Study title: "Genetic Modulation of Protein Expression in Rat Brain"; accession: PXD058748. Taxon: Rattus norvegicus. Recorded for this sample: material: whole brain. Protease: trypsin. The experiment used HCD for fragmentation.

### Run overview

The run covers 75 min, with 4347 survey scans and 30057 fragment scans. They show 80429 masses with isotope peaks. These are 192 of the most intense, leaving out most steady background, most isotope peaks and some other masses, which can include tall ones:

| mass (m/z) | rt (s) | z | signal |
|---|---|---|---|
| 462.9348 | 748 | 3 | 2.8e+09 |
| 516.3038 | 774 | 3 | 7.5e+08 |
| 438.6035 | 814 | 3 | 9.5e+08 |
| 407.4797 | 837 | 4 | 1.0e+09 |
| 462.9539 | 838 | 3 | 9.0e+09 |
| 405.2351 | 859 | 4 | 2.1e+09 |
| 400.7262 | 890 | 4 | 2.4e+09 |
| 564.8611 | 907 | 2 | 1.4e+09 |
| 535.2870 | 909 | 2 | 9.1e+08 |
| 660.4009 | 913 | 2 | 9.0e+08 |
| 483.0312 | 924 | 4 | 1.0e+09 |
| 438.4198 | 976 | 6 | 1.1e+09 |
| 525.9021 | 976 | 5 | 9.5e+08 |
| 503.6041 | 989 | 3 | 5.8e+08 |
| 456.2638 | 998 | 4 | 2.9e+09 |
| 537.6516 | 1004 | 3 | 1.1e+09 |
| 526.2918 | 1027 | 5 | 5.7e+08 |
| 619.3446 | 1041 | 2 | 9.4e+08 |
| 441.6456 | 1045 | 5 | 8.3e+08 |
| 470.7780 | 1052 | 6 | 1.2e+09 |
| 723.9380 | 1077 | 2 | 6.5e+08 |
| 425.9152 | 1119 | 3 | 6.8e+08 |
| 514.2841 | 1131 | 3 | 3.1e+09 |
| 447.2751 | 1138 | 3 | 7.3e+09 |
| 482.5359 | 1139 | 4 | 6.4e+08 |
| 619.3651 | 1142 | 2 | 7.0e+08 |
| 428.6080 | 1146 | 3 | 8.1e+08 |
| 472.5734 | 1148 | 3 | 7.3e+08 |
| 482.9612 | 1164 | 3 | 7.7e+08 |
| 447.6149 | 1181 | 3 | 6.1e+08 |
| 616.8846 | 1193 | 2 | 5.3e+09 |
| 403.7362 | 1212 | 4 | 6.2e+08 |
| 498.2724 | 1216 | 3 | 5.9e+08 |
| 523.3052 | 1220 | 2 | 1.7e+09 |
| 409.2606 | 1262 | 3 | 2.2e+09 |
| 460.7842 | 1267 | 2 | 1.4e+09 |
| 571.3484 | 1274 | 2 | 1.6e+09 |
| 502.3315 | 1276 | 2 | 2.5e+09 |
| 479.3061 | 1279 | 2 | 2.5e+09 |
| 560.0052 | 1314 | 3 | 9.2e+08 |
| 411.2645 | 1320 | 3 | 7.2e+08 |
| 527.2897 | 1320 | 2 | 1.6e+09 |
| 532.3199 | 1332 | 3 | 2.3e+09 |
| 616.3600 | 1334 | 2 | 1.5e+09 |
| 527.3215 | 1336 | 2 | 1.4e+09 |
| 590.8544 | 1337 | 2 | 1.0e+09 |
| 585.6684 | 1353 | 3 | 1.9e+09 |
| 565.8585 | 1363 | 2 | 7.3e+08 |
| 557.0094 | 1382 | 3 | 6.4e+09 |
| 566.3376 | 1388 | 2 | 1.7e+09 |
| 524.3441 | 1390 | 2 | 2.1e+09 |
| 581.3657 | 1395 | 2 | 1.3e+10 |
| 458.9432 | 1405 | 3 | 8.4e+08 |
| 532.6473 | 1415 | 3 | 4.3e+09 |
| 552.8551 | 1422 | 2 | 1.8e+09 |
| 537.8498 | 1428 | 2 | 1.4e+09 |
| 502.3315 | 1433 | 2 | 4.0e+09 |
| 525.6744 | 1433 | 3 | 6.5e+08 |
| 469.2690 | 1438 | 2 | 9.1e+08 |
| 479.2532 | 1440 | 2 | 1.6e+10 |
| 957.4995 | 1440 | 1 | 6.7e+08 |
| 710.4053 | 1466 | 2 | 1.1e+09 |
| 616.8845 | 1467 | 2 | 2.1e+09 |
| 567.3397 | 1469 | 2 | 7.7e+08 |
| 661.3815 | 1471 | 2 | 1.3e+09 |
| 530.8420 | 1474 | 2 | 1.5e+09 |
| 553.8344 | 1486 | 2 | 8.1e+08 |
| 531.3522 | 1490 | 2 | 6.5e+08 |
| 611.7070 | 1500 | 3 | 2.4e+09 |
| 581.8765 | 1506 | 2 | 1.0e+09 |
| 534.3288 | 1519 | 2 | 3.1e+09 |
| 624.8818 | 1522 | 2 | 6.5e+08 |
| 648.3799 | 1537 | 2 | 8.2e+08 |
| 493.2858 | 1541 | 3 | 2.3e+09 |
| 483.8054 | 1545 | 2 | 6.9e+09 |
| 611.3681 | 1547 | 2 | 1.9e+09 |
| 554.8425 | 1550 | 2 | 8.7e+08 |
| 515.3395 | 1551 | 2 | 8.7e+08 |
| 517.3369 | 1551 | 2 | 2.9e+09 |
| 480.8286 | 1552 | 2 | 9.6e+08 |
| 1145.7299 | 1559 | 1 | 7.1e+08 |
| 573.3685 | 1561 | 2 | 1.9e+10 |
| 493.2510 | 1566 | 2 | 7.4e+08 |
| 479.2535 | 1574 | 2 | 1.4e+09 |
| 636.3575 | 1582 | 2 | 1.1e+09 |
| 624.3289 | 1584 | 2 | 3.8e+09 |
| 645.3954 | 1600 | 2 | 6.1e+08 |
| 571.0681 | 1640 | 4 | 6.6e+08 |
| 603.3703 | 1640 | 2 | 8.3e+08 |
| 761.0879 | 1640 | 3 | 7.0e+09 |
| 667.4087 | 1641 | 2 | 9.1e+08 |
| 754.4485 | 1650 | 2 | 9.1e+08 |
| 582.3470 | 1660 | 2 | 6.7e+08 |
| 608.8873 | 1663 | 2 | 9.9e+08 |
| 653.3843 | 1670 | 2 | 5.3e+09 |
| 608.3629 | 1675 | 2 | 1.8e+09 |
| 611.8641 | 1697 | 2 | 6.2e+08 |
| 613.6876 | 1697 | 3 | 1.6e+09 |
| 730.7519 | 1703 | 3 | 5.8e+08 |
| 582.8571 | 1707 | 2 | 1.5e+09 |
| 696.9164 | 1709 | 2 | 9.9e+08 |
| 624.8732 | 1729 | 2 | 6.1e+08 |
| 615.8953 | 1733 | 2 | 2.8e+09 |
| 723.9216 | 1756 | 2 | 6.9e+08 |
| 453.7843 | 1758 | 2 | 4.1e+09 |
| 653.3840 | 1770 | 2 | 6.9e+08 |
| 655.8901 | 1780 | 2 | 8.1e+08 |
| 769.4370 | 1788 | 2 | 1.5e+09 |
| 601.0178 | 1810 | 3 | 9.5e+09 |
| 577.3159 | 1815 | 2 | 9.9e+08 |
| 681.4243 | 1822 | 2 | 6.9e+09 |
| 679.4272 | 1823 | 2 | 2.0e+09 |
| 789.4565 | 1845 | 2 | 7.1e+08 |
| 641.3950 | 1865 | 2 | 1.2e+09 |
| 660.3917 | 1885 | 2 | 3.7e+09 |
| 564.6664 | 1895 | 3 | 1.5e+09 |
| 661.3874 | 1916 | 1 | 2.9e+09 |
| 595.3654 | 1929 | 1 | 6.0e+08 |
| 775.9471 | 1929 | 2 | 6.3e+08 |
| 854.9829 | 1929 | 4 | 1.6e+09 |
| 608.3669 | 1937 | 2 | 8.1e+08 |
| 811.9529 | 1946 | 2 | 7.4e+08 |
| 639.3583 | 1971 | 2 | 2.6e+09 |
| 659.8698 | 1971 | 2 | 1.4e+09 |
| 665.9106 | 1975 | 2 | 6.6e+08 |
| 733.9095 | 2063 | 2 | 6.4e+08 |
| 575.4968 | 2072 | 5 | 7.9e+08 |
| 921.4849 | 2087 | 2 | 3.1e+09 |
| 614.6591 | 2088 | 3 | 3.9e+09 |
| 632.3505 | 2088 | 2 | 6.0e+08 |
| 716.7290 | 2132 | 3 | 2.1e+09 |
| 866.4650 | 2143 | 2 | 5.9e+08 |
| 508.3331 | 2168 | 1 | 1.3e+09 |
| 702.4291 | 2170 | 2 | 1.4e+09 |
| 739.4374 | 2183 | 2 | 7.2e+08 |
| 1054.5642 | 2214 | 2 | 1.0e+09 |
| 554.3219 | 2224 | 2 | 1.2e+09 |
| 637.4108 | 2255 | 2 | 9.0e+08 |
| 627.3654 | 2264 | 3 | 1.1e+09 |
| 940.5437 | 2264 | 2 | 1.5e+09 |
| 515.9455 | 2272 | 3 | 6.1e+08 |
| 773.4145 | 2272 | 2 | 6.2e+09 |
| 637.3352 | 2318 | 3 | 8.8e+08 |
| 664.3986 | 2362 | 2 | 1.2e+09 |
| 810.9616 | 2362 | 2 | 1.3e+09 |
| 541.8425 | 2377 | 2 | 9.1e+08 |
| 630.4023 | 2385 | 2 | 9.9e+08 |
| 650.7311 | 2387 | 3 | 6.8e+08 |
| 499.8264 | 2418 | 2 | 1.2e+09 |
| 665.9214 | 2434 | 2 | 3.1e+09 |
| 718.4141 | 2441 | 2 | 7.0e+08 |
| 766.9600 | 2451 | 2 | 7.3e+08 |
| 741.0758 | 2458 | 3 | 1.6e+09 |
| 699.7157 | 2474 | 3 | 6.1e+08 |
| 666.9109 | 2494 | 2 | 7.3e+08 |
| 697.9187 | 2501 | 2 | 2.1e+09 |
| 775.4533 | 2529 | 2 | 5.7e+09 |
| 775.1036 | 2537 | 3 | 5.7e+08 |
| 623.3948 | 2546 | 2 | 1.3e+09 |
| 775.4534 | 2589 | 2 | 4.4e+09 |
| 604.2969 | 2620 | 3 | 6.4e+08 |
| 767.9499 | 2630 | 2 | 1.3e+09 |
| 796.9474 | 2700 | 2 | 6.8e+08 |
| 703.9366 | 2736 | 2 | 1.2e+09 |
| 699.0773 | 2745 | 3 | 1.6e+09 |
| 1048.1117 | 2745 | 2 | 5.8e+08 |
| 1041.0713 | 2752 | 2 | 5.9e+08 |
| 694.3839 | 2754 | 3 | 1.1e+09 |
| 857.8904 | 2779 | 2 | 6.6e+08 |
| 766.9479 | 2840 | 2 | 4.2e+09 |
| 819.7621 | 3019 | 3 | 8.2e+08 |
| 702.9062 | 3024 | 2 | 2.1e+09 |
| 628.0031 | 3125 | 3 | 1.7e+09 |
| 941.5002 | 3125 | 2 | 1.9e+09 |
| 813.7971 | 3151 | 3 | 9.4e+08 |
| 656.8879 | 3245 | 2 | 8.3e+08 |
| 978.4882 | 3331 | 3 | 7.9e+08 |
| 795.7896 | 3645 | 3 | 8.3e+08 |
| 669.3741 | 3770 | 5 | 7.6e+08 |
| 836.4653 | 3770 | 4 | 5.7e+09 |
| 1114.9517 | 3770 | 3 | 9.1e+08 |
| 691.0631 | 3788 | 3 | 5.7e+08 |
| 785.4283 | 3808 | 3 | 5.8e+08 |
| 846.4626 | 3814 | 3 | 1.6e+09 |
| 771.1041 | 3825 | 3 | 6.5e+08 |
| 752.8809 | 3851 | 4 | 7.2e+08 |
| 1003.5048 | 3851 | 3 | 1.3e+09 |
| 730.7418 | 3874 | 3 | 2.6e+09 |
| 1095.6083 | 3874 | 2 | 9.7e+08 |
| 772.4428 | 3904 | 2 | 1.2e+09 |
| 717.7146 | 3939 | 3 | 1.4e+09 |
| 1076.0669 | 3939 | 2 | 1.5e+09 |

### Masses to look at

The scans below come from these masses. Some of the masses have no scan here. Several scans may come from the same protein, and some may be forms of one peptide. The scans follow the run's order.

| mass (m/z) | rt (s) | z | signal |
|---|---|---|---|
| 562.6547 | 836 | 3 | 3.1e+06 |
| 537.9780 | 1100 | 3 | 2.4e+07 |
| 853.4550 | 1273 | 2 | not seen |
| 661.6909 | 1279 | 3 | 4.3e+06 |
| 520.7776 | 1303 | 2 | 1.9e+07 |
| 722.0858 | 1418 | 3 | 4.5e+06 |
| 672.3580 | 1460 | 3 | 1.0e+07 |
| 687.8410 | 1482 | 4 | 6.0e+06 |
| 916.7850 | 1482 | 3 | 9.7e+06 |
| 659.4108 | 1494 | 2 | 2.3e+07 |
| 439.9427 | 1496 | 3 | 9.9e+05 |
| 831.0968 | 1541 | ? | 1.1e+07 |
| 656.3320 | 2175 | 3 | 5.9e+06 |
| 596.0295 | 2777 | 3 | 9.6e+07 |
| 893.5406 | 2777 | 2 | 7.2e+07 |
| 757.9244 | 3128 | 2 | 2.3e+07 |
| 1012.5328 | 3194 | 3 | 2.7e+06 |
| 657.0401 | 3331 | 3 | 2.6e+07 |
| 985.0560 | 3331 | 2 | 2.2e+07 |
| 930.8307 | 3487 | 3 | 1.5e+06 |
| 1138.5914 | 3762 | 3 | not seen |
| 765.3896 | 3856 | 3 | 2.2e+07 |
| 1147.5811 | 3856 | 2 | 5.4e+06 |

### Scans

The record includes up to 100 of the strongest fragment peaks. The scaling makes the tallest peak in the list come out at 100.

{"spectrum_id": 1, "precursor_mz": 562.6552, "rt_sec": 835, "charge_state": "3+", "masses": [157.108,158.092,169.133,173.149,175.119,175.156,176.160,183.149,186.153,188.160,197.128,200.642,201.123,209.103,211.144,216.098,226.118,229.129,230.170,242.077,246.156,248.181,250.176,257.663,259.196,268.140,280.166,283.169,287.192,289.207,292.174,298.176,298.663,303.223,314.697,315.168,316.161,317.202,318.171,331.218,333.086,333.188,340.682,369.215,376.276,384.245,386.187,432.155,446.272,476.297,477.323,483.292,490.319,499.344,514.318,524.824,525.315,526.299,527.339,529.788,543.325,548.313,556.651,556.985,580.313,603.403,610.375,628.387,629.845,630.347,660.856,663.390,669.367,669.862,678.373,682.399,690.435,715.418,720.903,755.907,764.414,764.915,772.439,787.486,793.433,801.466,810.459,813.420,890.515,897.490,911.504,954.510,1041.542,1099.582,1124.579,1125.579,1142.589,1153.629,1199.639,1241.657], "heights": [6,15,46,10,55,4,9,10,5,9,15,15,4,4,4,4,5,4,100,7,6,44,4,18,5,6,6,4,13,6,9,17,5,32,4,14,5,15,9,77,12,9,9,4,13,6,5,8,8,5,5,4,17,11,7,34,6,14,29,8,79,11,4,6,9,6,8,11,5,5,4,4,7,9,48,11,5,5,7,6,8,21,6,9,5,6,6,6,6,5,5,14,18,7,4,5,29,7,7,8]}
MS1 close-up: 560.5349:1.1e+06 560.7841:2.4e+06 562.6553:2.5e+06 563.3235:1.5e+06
Fragment annotation:
- 175.119: y1
- 246.156: y2
- 333.188: y3
- 446.272: y4
- 543.325: y5
- 529.788: y10 2+
- 580.313: y11 2+
- 629.845: y12 2+
- 678.373: y13 2+
- 331.218: b1
- 527.339: b3
- 628.387: b4
- 715.418: b5
- 772.439: b6
- 720.903: b12 2+
- 157.108: y1-H2O
- 158.092: y1-NH3
- 229.129: y2-NH3
- 316.161: y3-NH3
- 525.315: y5-H2O
- 526.299: y5-NH3
- 682.399: y6-NH3
- 810.459: y7-NH3
- 897.490: y8-NH3
- 954.510: y9-NH3
- 1041.542: y10-NH3
- 1142.589: y11-NH3
- 1241.657: y12-NH3
- 669.367: y13-H2O 2+
- 669.862: y13-NH3 2+
- 610.375: b4-H2O
- 303.223: a1
- 499.344: a3
- 556.651: precursor-H2O 3+
- 169.133: int PV-CO
- 183.149: int PL-CO
- 197.128: int PV
- 201.123: int VT
- 211.144: int PL
- 216.098: int SQ
- 280.166: int PVT-H2O
- 298.176: int PVT
- 369.215: int PLSA
- 230.170: cleaved tag
- 556.985: precursor-H2O 3+ isotope
- 630.347: y12 2+ isotope
Best match: [+229.1629]-TPVTSGSQRPLSAR
Match confidence: 99%
Source protein: Erbin (Erbin, A0A8I6AE43)

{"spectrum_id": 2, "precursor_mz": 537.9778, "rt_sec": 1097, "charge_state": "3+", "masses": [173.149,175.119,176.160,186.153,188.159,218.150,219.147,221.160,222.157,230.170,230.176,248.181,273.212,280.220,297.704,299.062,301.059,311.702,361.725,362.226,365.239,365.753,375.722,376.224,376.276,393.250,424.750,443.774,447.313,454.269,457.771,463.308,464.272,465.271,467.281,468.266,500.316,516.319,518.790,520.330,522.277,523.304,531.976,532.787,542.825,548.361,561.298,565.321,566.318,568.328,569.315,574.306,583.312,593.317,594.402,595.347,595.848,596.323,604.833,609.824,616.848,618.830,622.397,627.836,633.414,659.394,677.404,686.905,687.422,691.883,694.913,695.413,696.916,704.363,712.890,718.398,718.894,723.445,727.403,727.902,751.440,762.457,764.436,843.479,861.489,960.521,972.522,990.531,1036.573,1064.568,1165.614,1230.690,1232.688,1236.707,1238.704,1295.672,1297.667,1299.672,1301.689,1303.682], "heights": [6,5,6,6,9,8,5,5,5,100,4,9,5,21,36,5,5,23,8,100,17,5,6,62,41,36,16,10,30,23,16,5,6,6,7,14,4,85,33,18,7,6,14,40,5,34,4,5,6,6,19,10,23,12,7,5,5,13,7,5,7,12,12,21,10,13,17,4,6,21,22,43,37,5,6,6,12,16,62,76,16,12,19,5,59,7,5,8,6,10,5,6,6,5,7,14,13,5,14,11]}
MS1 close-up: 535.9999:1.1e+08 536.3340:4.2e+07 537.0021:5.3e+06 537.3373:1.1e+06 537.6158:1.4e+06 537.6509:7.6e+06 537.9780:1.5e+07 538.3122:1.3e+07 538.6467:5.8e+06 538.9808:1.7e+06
Fragment annotation:
- 376.276: y1
- 447.313: y2
- 548.361: y3
- 677.404: y4
- 468.266: b5 2+
- 1064.568: b6
- 532.787: b6 2+
- 1165.614: b7
- 583.312: b7 2+
- 618.830: b8 2+
- 659.394: y4-H2O
- 574.306: b7-H2O 2+
- 609.824: b8-H2O 2+
- 1036.573: a6
- 531.976: precursor-H2O 3+
- 230.170: cleaved tag
Best match: [+42.0106]-M[+15.9949]LK[+229.1629]FQETAK[+229.1629]
Match confidence: 95%
Source protein: Serine/threonine-protein kinase Nek11 (Nek11, D4A3H8)

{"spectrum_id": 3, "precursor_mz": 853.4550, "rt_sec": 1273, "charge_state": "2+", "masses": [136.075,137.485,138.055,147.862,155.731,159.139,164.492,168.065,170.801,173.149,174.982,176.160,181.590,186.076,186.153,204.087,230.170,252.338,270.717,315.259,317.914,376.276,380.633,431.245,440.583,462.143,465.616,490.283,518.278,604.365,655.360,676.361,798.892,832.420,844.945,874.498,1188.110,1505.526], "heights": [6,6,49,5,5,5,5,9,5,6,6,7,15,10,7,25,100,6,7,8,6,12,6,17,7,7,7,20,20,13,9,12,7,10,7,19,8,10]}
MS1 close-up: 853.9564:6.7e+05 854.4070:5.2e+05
Fragment annotation:
- 376.276: y1
- 604.365: y4
- 874.498: y7
- 431.245: b2
- 518.278: b3
- 832.420: b5
- 490.283: a3
- 844.945: precursor-NH3 2+
- 230.170: cleaved tag
Best match: [+229.1629]-SNSWQGNVGGNK[+229.1629]
Match confidence: 90%
Source protein: ADAM metallopeptidase domain 22 (Adam22, M0R5P8)

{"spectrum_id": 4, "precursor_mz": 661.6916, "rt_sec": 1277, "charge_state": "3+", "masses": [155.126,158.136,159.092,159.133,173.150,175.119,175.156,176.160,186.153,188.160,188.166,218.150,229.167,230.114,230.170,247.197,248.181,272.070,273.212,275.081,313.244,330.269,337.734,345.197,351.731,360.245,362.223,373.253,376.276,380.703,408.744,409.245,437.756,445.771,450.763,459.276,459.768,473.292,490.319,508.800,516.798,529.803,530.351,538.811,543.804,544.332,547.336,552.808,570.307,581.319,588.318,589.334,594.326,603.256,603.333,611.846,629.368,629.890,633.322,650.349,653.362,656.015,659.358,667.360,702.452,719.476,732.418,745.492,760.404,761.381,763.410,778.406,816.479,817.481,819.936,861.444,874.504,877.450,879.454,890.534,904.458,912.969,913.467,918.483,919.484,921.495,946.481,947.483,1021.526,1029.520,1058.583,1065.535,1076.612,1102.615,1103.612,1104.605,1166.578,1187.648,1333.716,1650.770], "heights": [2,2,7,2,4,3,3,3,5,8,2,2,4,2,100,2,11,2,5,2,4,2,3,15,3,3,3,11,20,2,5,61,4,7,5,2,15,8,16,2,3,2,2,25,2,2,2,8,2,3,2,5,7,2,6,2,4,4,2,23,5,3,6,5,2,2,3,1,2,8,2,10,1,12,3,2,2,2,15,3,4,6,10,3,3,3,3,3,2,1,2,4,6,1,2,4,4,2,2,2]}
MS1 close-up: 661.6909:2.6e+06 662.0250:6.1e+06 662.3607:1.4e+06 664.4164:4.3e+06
Fragment annotation:
- 376.276: y1
- 490.319: y2
- 650.349: y3
- 778.406: y4
- 879.454: y5
- 1065.535: y6
- 1166.578: y7
- 819.936: y9 2+
- 345.197: b1
- 702.452: b2
- 351.731: b2 2+
- 817.481: b3
- 409.245: b3 2+
- 459.768: b4 2+
- 1104.605: b5
- 552.808: b5 2+
- 603.333: b6 2+
- 1333.716: b7
- 667.360: b7 2+
- 473.292: y2-NH3
- 633.322: y3-NH3
- 761.381: y4-NH3
- 861.444: y5-H2O
- 450.763: b4-H2O 2+
- 543.804: b5-H2O 2+
- 1187.648: b6-H2O
- 594.326: b6-H2O 2+
- 1076.612: a5
- 656.015: precursor-NH3 3+
- 230.114: int TQ
- 275.081: int C[+57.0215]N
- 159.092: W immonium
- 230.170: cleaved tag
Best match: [+229.1629]-DK[+229.1629]DTWTQC[+57.0215]NK[+229.1629]
Match confidence: 99%
Source protein: ADAM metallopeptidase domain 22 (Adam22, M0R5P8)

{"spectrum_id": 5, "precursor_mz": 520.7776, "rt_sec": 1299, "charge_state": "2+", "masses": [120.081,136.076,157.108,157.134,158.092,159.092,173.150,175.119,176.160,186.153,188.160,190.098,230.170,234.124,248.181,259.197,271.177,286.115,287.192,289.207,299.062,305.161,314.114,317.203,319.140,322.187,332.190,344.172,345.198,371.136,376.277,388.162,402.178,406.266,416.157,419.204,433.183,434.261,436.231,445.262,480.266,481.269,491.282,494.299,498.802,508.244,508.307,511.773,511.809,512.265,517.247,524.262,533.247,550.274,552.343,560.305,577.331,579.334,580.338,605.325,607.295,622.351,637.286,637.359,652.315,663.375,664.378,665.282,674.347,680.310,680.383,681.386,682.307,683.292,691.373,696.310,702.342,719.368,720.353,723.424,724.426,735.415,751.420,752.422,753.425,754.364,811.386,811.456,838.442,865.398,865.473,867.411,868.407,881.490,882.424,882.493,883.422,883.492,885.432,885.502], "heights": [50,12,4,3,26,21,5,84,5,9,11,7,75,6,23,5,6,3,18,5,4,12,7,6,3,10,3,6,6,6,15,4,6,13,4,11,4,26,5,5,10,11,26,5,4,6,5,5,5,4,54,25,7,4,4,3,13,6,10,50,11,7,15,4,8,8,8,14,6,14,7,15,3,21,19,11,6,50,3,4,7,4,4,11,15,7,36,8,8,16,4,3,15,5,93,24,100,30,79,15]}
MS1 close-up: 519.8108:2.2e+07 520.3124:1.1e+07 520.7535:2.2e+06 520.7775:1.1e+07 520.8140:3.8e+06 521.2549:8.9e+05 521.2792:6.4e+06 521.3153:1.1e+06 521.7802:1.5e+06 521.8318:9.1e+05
Fragment annotation:
- 175.119: y1
- 322.187: y2
- 436.231: y3
- 550.274: y4
- 607.295: y5
- 754.364: y6
- 287.192: b1
- 434.261: b2
- 491.282: b3
- 605.325: b4
- 719.368: b5
- 157.108: y1-H2O
- 158.092: y1-NH3
- 305.161: y2-NH3
- 419.204: y3-NH3
- 533.247: y4-NH3
- 702.342: b5-NH3
- 259.197: a1
- 406.266: a2
- 577.331: a4
- 691.373: a5
- 511.773: precursor-H2O 2+
- 512.265: precursor-NH3 2+
- 286.115: int GNN
- 319.140: int FGN
- 433.183: int FGNN
- 120.081: F immonium
- 230.170: cleaved tag
Best match: [+229.1629]-GFGNNFR
Match confidence: 99%
Source protein: Beta-hexosaminidase subunit beta (Hexb, Q6AXR4)

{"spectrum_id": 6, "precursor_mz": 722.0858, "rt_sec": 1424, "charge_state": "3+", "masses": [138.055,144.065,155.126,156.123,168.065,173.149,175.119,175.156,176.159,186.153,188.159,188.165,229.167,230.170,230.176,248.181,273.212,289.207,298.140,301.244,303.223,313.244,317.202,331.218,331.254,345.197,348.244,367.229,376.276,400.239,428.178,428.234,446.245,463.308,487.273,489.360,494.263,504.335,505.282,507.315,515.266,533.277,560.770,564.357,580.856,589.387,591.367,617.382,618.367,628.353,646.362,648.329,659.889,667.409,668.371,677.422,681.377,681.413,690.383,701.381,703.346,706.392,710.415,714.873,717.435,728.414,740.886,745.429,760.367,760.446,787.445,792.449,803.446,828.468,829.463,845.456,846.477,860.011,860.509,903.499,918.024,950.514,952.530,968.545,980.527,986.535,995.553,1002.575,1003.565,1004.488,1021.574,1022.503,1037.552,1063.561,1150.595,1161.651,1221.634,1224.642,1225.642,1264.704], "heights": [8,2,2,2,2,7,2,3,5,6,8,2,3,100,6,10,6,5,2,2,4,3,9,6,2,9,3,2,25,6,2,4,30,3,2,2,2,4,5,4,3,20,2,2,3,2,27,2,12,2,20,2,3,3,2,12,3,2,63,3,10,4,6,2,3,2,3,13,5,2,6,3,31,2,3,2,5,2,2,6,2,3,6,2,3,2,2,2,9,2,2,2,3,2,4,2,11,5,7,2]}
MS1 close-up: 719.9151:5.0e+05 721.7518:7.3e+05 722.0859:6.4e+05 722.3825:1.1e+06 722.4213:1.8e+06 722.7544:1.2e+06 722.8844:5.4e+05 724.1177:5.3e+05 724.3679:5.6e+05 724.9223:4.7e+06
Fragment annotation:
- 376.276: y1
- 504.335: y2
- 591.367: y3
- 706.392: y4
- 803.446: y5
- 580.856: y6 2+
- 659.889: y8 2+
- 710.415: y9 2+
- 860.011: y12 2+
- 331.218: b1
- 446.245: b2
- 533.277: b3
- 646.362: b4
- 745.429: b5
- 846.477: b6
- 903.499: b7
- 787.445: b11 2+
- 428.234: b2-H2O
- 515.266: b3-H2O
- 628.353: b4-H2O
- 828.468: b6-H2O
- 986.535: b8-H2O
- 303.223: a1
- 505.282: a3
- 618.367: a4
- 717.435: a5
- 428.178: int PDSQ
- 617.382: int TGTK[+229.1629]
- 230.170: cleaved tag
- 860.509: y12 2+ isotope
Best match: [+229.1629]-TDSLVTGTK[+229.1629]PDSQK[+229.1629]
Match confidence: 99%
Source protein: Leucine rich repeats and calponin homology domain containing 2 (Lrch2, A0ABK0LZI9)

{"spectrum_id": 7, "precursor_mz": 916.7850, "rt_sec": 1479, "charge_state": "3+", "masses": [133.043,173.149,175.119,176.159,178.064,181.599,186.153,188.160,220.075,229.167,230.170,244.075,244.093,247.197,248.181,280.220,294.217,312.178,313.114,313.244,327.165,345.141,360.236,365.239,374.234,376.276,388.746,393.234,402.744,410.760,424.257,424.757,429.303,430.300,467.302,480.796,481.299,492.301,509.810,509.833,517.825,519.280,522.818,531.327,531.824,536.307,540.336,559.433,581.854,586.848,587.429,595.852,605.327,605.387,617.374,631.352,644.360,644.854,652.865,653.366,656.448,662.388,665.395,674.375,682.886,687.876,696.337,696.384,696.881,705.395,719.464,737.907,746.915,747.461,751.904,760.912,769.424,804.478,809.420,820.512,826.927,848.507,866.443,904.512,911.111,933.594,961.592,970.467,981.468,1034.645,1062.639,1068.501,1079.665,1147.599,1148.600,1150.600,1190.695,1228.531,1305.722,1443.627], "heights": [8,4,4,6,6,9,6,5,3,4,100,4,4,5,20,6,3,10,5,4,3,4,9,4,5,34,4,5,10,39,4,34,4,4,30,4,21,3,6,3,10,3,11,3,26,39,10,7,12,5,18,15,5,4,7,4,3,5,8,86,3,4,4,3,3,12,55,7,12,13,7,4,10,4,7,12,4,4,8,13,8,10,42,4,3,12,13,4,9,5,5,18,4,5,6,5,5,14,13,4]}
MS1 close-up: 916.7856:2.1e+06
Fragment annotation:
- 376.276: y1
- 536.307: y2
- 696.337: y3
- 809.420: y4
- 866.443: y5
- 981.468: y6
- 1068.501: y7
- 1228.531: y8
- 1443.627: y10
- 587.429: b1
- 294.217: b1 2+
- 747.461: b2
- 374.234: b2 2+
- 848.507: b3
- 424.757: b3 2+
- 961.592: b4
- 481.299: b4 2+
- 1062.639: b5
- 531.824: b5 2+
- 1190.695: b6
- 595.852: b6 2+
- 1305.722: b7
- 653.366: b7 2+
- 696.881: b8 2+
- 760.912: b9 2+
- 970.467: b13 2+
- 519.280: y2-NH3
- 522.818: b5-H2O 2+
- 586.848: b6-H2O 2+
- 644.360: b7-H2O 2+
- 644.854: b7-NH3 2+
- 687.876: b8-H2O 2+
- 751.904: b9-H2O 2+
- 559.433: a1
- 719.464: a2
- 820.512: a3
- 933.594: a4
- 1034.645: a5
- 911.111: precursor-NH3 3+
- 244.093: int QD
- 345.141: int TQD
- 133.043: C(cam) immonium
- 230.170: cleaved tag
Best match: [+229.1629]-K[+229.1629]C[+57.0215]TLTQDSQC[+57.0215]SDGLC[+57.0215]C[+57.0215]K[+229.1629]
Match confidence: 99%
Source protein: ADAM metallopeptidase domain 22 (Adam22, M0R5P8)

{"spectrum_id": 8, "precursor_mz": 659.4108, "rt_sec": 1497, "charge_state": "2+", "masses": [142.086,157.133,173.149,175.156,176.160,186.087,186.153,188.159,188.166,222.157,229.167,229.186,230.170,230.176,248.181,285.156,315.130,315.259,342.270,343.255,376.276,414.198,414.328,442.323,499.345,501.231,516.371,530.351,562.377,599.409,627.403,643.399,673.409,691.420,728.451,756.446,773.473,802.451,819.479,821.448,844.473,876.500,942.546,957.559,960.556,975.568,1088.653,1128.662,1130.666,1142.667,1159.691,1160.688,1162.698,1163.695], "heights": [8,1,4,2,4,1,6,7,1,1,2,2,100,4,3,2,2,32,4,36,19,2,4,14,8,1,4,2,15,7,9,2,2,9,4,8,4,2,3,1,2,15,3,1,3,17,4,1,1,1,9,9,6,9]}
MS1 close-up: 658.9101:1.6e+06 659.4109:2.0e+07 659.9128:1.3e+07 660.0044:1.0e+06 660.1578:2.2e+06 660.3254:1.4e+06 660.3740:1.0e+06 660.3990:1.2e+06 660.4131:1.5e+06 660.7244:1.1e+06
Fragment annotation:
- 376.276: y1
- 691.420: y4
- 819.479: y5
- 876.500: y6
- 975.568: y7
- 343.255: b1
- 442.323: b2
- 499.345: b3
- 627.403: b4
- 942.546: b7
- 673.409: y4-H2O
- 802.451: y5-NH3
- 957.559: y7-H2O
- 315.259: a1
- 414.328: a2
- 599.409: a4
- 186.087: int GQ
- 285.156: int VGQ
- 230.170: cleaved tag
Best match: [+229.1629]-IVGQLSDK[+229.1629]
Match confidence: 98%
Source protein: Sodium/hydrogen exchanger (Slc9a7, A0ABK0LXD6)

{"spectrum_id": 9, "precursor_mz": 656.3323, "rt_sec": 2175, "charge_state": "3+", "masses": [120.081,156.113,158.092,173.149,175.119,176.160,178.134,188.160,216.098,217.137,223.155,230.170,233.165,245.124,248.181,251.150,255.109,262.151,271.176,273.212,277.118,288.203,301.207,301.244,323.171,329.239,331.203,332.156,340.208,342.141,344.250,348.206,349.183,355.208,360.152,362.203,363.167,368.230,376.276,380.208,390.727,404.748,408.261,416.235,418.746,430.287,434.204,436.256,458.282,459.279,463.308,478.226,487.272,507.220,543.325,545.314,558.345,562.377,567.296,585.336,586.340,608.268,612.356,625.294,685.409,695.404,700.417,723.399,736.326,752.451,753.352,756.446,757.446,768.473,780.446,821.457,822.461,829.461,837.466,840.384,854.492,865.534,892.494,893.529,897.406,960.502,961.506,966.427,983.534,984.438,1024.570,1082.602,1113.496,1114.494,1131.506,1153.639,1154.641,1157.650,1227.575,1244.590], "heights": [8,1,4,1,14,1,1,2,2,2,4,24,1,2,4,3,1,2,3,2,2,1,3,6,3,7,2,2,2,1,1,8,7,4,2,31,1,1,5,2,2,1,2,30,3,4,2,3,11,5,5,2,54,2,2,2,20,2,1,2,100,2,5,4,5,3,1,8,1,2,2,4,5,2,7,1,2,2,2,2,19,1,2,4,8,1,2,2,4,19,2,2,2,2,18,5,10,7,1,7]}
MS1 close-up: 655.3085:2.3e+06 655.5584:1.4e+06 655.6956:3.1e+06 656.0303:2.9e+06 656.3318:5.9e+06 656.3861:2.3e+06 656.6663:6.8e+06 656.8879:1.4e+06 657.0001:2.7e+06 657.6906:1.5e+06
Fragment annotation:
- 175.119: y1
- 262.151: y2
- 349.183: y3
- 478.226: y4
- 625.294: y5
- 753.352: y6
- 840.384: y7
- 897.406: y8
- 984.438: y9
- 1131.506: y10
- 1244.590: y11
- 301.207: b1
- 416.235: b2
- 487.272: b3
- 586.340: b4
- 723.399: b5
- 362.203: b5 2+
- 418.746: b6 2+
- 158.092: y1-NH3
- 245.124: y2-NH3
- 332.156: y3-NH3
- 608.268: y5-NH3
- 736.326: y6-NH3
- 966.427: y9-H2O
- 1113.496: y10-H2O
- 273.212: a1
- 459.279: a3
- 558.345: a4
- 695.404: a5
- 216.098: int SQ
- 223.155: int HL-CO
- 251.150: int HL
- 277.118: int FE
- 360.152: int SGSQ
- 363.167: int SQF
- 120.081: F immonium
- 230.170: cleaved tag
Best match: [+229.1629]-ADAVHLFSGSQFESSR
Match confidence: 99%
Source protein: ADAM metallopeptidase domain 22 (Adam22, M0R5P8)
Probable co-eluting peptide: [+229.1629]-VEPGPALMLR (2+, m/z 656.39): y2 288.203, b2 458.282, b4 612.356, y6 700.417, b6 780.446, y8 854.492, b7 893.529, y9 983.534, b8 1024.570

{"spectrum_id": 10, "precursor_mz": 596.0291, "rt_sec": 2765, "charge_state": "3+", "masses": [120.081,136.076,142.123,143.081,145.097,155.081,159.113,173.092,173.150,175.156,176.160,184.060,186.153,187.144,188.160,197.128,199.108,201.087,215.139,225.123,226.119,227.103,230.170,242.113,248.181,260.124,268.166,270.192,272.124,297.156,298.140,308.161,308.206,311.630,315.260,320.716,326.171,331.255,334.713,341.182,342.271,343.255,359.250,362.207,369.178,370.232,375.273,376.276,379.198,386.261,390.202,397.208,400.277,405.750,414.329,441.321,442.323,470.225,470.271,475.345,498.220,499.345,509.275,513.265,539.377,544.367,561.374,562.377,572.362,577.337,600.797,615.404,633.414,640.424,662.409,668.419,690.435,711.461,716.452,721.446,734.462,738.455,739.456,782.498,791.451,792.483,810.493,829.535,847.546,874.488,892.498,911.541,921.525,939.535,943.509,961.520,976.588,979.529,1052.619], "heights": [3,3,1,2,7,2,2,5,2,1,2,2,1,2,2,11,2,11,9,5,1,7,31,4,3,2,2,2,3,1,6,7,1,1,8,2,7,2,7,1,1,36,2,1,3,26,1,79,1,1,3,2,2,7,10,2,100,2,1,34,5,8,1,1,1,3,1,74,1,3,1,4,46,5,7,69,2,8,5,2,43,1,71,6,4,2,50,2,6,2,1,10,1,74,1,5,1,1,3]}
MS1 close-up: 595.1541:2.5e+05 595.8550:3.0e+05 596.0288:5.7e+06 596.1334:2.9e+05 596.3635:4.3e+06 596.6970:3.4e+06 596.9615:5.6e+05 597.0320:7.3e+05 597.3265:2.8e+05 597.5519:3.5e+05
Fragment annotation:
- 376.276: y1
- 475.345: y2
- 562.377: y3
- 633.414: y4
- 734.462: y5
- 847.546: y6
- 976.588: y7
- 343.255: b1
- 442.323: b2
- 539.377: b3
- 668.419: b4
- 739.456: b5
- 810.493: b6
- 939.535: b7
- 1052.619: b8
- 359.250: y1-NH3
- 544.367: y3-H2O
- 615.404: y4-H2O
- 308.206: y4-H2O 2+
- 716.452: y5-H2O
- 829.535: y6-H2O
- 721.446: b5-H2O
- 792.483: b6-H2O
- 921.525: b7-H2O
- 315.260: a1
- 414.329: a2
- 640.424: a4
- 711.461: a5
- 782.498: a6
- 911.541: a7
- 143.081: int AA
- 145.097: int TA-CO
- 155.081: int TA-H2O
- 173.092: int TA
- 187.144: int IT-CO
- 197.128: int VP
- 199.108: int PE-CO
- 201.087: int EA
- 215.139: int IT
- 227.103: int PE
- 242.113: int TAS-H2O
- 260.124: int TAS
- 272.124: int EAA
- 298.140: int PEA
- 308.161: int VPE-H2O
- 326.171: int VPE
- 369.178: int PEAA
- 397.208: int VPEA
- 498.220: int PEAAE
- 230.170: cleaved tag
Best match: [+229.1629]-LVPEAAEITASVK[+229.1629]
Match confidence: 99%
Source protein: Protein RUFY3 (Rufy3, Q5FVJ0)

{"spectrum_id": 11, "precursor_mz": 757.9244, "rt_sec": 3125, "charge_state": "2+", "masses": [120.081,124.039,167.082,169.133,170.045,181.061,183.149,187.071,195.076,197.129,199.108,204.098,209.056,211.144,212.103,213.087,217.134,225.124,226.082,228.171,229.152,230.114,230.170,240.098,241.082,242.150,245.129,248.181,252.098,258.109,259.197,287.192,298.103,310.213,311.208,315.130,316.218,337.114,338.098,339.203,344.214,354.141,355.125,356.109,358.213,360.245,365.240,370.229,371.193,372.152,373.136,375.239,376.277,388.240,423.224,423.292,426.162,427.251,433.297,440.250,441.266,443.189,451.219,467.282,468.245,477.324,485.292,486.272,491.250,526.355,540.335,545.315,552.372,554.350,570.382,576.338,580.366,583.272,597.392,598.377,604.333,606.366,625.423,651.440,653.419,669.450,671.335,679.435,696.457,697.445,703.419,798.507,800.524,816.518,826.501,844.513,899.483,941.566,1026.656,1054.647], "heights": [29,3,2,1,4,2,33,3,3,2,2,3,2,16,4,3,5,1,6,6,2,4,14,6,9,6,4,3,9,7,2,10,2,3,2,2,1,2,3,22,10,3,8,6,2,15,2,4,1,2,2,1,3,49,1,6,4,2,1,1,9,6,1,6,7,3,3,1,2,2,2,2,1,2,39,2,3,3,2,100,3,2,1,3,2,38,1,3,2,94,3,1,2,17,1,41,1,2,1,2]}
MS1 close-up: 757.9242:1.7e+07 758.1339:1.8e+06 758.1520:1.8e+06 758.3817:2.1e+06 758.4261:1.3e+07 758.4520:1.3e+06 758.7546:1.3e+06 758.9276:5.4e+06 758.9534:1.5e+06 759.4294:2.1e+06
Fragment annotation:
- 204.098: y2
- 671.335: y6
- 287.192: b1
- 388.240: b2
- 485.292: b3
- 598.377: b4
- 697.445: b5
- 844.513: b6
- 941.566: b7
- 1054.647: b8
- 187.071: y2-NH3
- 315.130: y3-H2O
- 443.189: y4-H2O
- 370.229: b2-H2O
- 467.282: b3-H2O
- 580.366: b4-H2O
- 679.435: b5-H2O
- 826.501: b6-H2O
- 259.197: a1
- 360.245: a2
- 570.382: a4
- 669.450: a5
- 816.518: a6
- 1026.656: a8
- 183.149: int PL-CO
- 199.108: int TP
- 211.144: int PL
- 217.134: int FP-CO
- 230.114: int QE-CO
- 240.098: int QE-H2O
- 242.150: int LQ
- 245.129: int FP
- 258.109: int QE
- 310.213: int PLV
- 339.203: int PLQ
- 354.141: int QEN-H2O
- 358.213: int FPL
- 371.193: int LQE
- 372.152: int QEN
- 468.245: int PLQE
- 486.272: int FPLQ
- 120.081: F immonium
- 230.170: cleaved tag
Best match: [+229.1629]-GTPLVFPLQENA
Match confidence: 99%
Source protein: Sodium/hydrogen exchanger (Slc9a7, A0ABK0LXD6)

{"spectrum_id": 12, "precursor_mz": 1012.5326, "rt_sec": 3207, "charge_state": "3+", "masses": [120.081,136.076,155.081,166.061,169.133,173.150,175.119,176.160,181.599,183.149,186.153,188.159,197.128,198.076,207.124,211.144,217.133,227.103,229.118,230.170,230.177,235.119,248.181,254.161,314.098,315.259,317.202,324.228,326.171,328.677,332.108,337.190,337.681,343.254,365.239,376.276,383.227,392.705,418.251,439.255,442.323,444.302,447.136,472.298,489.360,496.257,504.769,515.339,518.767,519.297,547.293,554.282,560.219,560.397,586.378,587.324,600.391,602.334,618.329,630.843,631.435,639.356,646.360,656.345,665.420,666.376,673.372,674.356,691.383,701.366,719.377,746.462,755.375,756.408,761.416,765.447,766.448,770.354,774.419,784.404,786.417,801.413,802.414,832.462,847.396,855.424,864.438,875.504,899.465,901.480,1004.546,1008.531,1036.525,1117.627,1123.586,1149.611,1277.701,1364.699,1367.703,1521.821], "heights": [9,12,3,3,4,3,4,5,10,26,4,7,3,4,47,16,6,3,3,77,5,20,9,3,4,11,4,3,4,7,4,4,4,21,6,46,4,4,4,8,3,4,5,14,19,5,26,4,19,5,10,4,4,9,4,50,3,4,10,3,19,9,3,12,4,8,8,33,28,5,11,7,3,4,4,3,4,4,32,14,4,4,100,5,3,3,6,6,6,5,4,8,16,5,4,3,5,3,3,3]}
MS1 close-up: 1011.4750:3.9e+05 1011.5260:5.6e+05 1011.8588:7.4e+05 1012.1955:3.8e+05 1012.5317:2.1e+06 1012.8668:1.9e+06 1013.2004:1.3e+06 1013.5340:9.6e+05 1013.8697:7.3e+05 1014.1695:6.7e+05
Fragment annotation:
- 376.276: y1
- 489.360: y2
- 560.397: y3
- 631.435: y4
- 746.462: y5
- 875.504: y6
- 1004.546: y7
- 1117.627: y8
- 343.254: b1
- 472.298: b2
- 587.324: b3
- 674.356: b4
- 802.414: b5
- 899.465: b6
- 1036.525: b7
- 518.767: b7 2+
- 1149.611: b8
- 656.345: b4-H2O
- 784.404: b5-H2O
- 315.259: a1
- 444.302: a2
- 646.360: a4
- 774.419: a5
- 1008.531: a7
- 183.149: int IP-CO
- 207.124: int PH-CO
- 211.144: int IP
- 229.118: int ID
- 235.119: int PH
- 314.098: int EDS-H2O
- 324.228: int IPL
- 332.108: int EDS
- 439.255: int PLID
- 447.136: int DDTD
- 554.282: int PLIDD
- 230.170: cleaved tag
Best match: [+229.1629]-IEDSQPHIPLIDDTDLEEDAALK[+229.1629]
Match confidence: 99%
Source protein: Plasma membrane calcium-transporting ATPase 2 (Atp2b2, P11506)

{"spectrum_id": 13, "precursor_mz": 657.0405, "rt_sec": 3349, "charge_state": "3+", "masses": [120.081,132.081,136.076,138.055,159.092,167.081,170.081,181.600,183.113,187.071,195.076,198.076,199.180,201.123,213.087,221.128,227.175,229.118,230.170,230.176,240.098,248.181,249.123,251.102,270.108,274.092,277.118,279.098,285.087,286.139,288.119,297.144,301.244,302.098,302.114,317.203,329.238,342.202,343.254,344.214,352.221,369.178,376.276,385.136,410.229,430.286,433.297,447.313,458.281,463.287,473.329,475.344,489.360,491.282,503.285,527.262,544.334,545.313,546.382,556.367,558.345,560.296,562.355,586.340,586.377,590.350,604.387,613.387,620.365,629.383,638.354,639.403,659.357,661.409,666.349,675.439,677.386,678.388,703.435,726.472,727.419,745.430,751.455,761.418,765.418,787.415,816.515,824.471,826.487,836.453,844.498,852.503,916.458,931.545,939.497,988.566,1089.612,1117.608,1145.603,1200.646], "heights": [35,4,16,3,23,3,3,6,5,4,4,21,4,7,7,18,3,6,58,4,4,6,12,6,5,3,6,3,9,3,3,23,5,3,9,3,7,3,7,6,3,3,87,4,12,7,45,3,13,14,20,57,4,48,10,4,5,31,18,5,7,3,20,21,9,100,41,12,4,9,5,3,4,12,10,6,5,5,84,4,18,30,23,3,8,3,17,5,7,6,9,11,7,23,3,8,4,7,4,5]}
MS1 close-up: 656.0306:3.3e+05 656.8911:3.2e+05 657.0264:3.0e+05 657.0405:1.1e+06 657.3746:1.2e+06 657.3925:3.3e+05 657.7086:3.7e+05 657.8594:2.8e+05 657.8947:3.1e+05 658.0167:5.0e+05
Fragment annotation:
- 376.276: y1
- 475.344: y2
- 604.387: y3
- 751.455: y4
- 852.503: y5
- 344.214: b2
- 491.282: b3
- 590.350: b4
- 703.435: b5
- 816.515: b6
- 931.545: b7
- 988.566: b8
- 1117.608: b9
- 586.377: y3-H2O
- 1200.646: b10-H2O
- 463.287: a3
- 562.355: a4
- 675.439: a5
- 1089.612: a9
- 187.071: int GE
- 199.180: int LL-CO
- 201.123: int LD-CO
- 221.128: int TF-CO
- 227.175: int LL
- 229.118: int LD
- 249.123: int TF
- 270.108: int GET-H2O
- 277.118: int FE
- 286.139: int LDG
- 288.119: int GET
- 302.098: int DGE
- 342.202: int LLD
- 120.081: F immonium
- 230.170: cleaved tag
Best match: [+229.1629]-GGFVLLDGETFEVK[+229.1629]
Match confidence: 99%
Source protein: Methanethiol oxidase (Selenbp1, Q8VIF7)

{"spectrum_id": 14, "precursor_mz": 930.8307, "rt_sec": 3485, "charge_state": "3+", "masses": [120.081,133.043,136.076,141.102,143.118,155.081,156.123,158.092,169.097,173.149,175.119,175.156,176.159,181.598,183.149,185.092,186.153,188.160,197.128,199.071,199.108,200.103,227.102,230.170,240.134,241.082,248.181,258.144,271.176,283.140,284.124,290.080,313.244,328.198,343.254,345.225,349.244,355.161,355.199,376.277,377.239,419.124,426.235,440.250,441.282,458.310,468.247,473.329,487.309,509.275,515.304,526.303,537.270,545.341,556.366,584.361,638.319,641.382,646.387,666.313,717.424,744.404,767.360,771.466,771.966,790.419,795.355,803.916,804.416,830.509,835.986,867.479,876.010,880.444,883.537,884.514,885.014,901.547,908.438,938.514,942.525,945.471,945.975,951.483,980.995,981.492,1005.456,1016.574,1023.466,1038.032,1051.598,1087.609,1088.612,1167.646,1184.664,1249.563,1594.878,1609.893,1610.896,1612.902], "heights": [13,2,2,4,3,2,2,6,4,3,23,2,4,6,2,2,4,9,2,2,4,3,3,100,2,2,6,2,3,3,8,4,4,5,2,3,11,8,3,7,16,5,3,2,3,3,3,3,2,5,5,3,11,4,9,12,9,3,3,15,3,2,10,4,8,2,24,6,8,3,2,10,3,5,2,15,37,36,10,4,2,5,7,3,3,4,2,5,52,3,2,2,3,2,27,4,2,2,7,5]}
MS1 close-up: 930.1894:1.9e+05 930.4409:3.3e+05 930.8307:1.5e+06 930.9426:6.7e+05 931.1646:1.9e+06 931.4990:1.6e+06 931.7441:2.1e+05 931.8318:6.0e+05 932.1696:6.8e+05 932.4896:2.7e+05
Fragment annotation:
- 175.119: y1
- 345.225: y3
- 458.310: y4
- 545.341: y5
- 646.387: y6
- 717.424: y7
- 830.509: y8
- 901.547: y9
- 1016.574: y10
- 1087.609: y11
- 1184.664: y12
- 771.466: y13 2+
- 835.986: y14 2+
- 884.514: y15 2+
- 377.239: b1
- 537.270: b2
- 666.313: b3
- 795.355: b4
- 908.438: b5
- 1023.466: b6
- 1249.563: b8
- 803.916: b9 2+
- 945.471: b12 2+
- 980.995: b13 2+
- 158.092: y1-NH3
- 271.176: y2-NH3
- 328.198: y3-NH3
- 441.282: y4-NH3
- 883.537: y9-H2O
- 1167.646: y12-NH3
- 1005.456: b6-H2O
- 349.244: a1
- 509.275: a2
- 638.319: a3
- 767.360: a4
- 880.444: a5
- 141.102: int PA-CO
- 169.097: int PA
- 199.108: int PE-CO
- 227.102: int PE
- 240.134: int SLG-H2O
- 258.144: int SLG
- 284.124: int PAD
- 290.080: int C[+57.0215]E
- 355.161: int PADA
- 419.124: int C[+57.0215]EE
- 468.247: int PADAL
- 487.309: int EK[+229.1629]
- 584.361: int PEK[+229.1629]
- 641.382: int K[+229.1629]PAD
- 867.479: int PEK[+229.1629]PAD
- 120.081: F immonium
- 133.043: C(cam) immonium
- 230.170: cleaved tag
- 804.416: b9 2+ isotope
- 945.975: b12 2+ isotope
- 981.492: b13 2+ isotope
- 1088.612: y11 isotope
Best match: [+229.1629]-FC[+57.0215]EELDPEK[+229.1629]PADALATSLGLR
Match confidence: 99%
Source protein: Histone PARylation factor 1 (Hpf1, A0A8I6AFC5)

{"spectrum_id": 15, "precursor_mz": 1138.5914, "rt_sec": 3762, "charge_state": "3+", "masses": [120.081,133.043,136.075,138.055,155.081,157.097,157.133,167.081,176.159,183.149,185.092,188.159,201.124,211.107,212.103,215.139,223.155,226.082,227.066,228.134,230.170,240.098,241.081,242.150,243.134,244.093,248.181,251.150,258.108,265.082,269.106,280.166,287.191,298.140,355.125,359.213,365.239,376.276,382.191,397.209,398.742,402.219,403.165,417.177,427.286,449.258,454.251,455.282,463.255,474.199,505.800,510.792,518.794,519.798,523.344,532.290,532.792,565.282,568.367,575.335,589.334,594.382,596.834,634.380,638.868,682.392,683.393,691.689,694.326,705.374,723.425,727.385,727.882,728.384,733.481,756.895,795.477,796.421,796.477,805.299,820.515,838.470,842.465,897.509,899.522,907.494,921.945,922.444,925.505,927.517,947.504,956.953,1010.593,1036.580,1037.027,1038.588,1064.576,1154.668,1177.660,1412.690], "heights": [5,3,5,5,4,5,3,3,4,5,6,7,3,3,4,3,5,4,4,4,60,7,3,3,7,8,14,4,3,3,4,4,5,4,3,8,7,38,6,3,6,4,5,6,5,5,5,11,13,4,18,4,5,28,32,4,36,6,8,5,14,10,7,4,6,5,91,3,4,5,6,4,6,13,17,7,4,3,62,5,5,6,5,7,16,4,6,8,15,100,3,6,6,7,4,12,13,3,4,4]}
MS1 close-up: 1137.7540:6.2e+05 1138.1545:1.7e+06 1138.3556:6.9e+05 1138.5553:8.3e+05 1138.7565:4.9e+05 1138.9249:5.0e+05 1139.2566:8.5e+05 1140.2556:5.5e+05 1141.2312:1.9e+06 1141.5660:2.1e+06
Fragment annotation:
- 376.276: y1
- 523.344: y2
- 594.382: y3
- 723.425: y4
- 1412.690: y10
- 287.191: b1
- 455.282: b3
- 568.367: b4
- 683.393: b5
- 796.477: b6
- 927.517: b7
- 1064.576: b8
- 532.792: b8 2+
- 1177.660: b9
- 589.334: b9 2+
- 638.868: b10 2+
- 427.286: a3
- 899.522: a7
- 1036.580: a8
- 157.097: int PS-CO
- 167.081: int PS-H2O
- 185.092: int PS
- 201.124: int SI
- 212.103: int NP
- 215.139: int LE-CO
- 223.155: int HI-CO
- 228.134: int VQ
- 243.134: int LE
- 251.150: int HI
- 269.106: int MH
- 382.191: int LMH
- 397.209: int PALD
- 403.165: int EC[+57.0215]L
- 474.199: int C[+57.0215]LEA
- 120.081: F immonium
- 133.043: C(cam) immonium
- 230.170: cleaved tag
Best match: [+229.1629]-GPALDLMHIVQADNPSISAEEC[+57.0215]LEAFK[+229.1629]
Match confidence: 99%
Source protein: PNMA family member 2 (Pnma2, D4A068)

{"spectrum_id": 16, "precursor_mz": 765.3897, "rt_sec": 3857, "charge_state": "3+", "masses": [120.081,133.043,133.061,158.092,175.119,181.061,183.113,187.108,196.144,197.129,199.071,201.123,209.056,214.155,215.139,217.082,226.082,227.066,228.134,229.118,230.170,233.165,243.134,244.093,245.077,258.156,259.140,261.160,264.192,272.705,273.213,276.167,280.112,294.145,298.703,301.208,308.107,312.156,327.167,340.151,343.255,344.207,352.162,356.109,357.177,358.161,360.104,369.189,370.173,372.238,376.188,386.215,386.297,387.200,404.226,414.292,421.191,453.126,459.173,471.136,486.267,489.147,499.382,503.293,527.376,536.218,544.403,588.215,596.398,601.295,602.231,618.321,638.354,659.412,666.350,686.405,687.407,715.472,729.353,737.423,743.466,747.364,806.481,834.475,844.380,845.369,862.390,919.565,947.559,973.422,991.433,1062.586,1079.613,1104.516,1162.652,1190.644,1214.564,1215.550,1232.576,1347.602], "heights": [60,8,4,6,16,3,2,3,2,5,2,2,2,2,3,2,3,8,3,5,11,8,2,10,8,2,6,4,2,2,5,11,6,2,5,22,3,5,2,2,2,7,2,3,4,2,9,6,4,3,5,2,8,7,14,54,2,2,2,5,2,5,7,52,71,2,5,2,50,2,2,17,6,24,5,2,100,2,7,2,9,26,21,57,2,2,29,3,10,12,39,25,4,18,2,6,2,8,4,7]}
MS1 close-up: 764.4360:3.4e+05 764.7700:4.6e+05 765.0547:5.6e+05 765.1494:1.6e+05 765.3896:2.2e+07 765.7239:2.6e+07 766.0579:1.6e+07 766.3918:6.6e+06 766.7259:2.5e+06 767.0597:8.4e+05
Fragment annotation:
- 175.119: y1
- 276.167: y2
- 404.226: y3
- 503.293: y4
- 618.321: y5
- 747.364: y6
- 862.390: y7
- 991.433: y8
- 1104.516: y9
- 1232.576: y10
- 1347.602: y11
- 301.208: b1
- 414.292: b2
- 527.376: b3
- 687.407: b4
- 834.475: b5
- 947.559: b6
- 1062.586: b7
- 1190.644: b8
- 158.092: y1-NH3
- 258.156: y2-H2O
- 259.140: y2-NH3
- 386.215: y3-H2O
- 387.200: y3-NH3
- 486.267: y4-NH3
- 601.295: y5-NH3
- 729.353: y6-H2O
- 844.380: y7-H2O
- 845.369: y7-NH3
- 973.422: y8-H2O
- 1214.564: y10-H2O
- 1215.550: y10-NH3
- 273.213: a1
- 386.297: a2
- 499.382: a3
- 659.412: a4
- 806.481: a5
- 919.565: a6
- 1162.652: a8
- 201.123: int LD-CO
- 215.139: int LE-CO
- 217.082: int ED-CO
- 227.066: int ED-H2O
- 228.134: int VQ
- 229.118: int LD
- 233.165: int FL-CO
- 243.134: int LE
- 244.093: int DQ
- 245.077: int ED
- 261.160: int FL
- 280.112: int C[+57.0215]F-CO
- 308.107: int C[+57.0215]F
- 340.151: int LED-H2O
- 357.177: int LDQ
- 358.161: int LED
- 360.104: int DED
- 376.188: int FLD
- 421.191: int LC[+57.0215]F
- 459.173: int DEDV
- 489.147: int EDED
- 536.218: int C[+57.0215]FLD
- 120.081: F immonium
- 133.043: C(cam) immonium
- 230.170: cleaved tag
Best match: [+229.1629]-ALLC[+57.0215]FLDQLEDEDVQTR
Match confidence: 99%
Source protein: Rho family-interacting cell polarization regulator 1 (Ripor1, Q4FZU8)

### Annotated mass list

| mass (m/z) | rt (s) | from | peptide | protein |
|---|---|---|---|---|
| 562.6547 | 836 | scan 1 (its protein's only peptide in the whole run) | [+229.1629]-TPVTSGSQRPLSAR | Erbin (rests on one peptide) |
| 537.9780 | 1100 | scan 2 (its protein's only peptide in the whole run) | [+42.0106]-M[+15.9949]LK[+229.1629]FQETAK[+229.1629] | Nek11 (rests on one peptide) |
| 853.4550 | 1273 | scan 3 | [+229.1629]-SNSWQGNVGGNK[+229.1629] | Adam22 |
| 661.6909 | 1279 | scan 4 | [+229.1629]-DK[+229.1629]DTWTQC[+57.0215]NK[+229.1629] | Adam22 |
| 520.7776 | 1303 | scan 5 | [+229.1629]-GFGNNFR | Hexb |
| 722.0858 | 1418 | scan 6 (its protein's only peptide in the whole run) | [+229.1629]-TDSLVTGTK[+229.1629]PDSQK[+229.1629] | Lrch2 (rests on one peptide) |
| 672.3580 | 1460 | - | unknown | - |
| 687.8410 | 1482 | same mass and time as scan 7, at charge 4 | [+229.1629]-K[+229.1629]C[+57.0215]TLTQDSQC[+57.0215]SDGLC[+57.0215]C[+57.0215]K[+229.1629] | Adam22 |
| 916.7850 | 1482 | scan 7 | [+229.1629]-K[+229.1629]C[+57.0215]TLTQDSQC[+57.0215]SDGLC[+57.0215]C[+57.0215]K[+229.1629] | Adam22 |
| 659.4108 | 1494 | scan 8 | [+229.1629]-IVGQLSDK[+229.1629] | Slc9a7 |
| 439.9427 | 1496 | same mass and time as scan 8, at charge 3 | [+229.1629]-IVGQLSDK[+229.1629] | Slc9a7 |
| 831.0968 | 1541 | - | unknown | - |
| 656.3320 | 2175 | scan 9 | [+229.1629]-ADAVHLFSGSQFESSR | Adam22 |
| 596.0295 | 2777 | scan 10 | [+229.1629]-LVPEAAEITASVK[+229.1629] | Rufy3 |
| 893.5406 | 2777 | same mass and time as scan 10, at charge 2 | [+229.1629]-LVPEAAEITASVK[+229.1629] | Rufy3 |
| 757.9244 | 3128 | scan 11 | [+229.1629]-GTPLVFPLQENA | Slc9a7 |
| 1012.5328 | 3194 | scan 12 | [+229.1629]-IEDSQPHIPLIDDTDLEEDAALK[+229.1629] | Atp2b2 |
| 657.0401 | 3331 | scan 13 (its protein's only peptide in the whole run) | [+229.1629]-GGFVLLDGETFEVK[+229.1629] | Selenbp1 (rests on one peptide) |
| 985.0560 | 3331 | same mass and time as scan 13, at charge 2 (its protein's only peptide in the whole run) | [+229.1629]-GGFVLLDGETFEVK[+229.1629] | Selenbp1 (rests on one peptide) |
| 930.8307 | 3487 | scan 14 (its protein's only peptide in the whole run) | [+229.1629]-FC[+57.0215]EELDPEK[+229.1629]PADALATSLGLR | Hpf1 (rests on one peptide) |
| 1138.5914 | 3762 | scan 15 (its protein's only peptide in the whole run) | [+229.1629]-GPALDLMHIVQADNPSISAEEC[+57.0215]LEAFK[+229.1629] | Pnma2 (rests on one peptide) |
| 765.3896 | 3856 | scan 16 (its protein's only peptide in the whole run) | [+229.1629]-ALLC[+57.0215]FLDQLEDEDVQTR | Ripor1 (rests on one peptide) |
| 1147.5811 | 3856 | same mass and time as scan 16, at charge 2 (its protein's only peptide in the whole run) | [+229.1629]-ALLC[+57.0215]FLDQLEDEDVQTR | Ripor1 (rests on one peptide) |

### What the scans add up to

- Scans 3, 4, 7 and 9: 4 peptides of ADAM metallopeptidase domain 22 (Adam22, M0R5P8). These scans cover residues 321-336, 473-489, 583-592 and 858-869 of its 961 residues.
- Scans 8 and 11: 2 peptides of Sodium/hydrogen exchanger (Slc9a7, A0ABK0LXD6). These scans cover residues 240-247 and 716-727 of its 727 residues.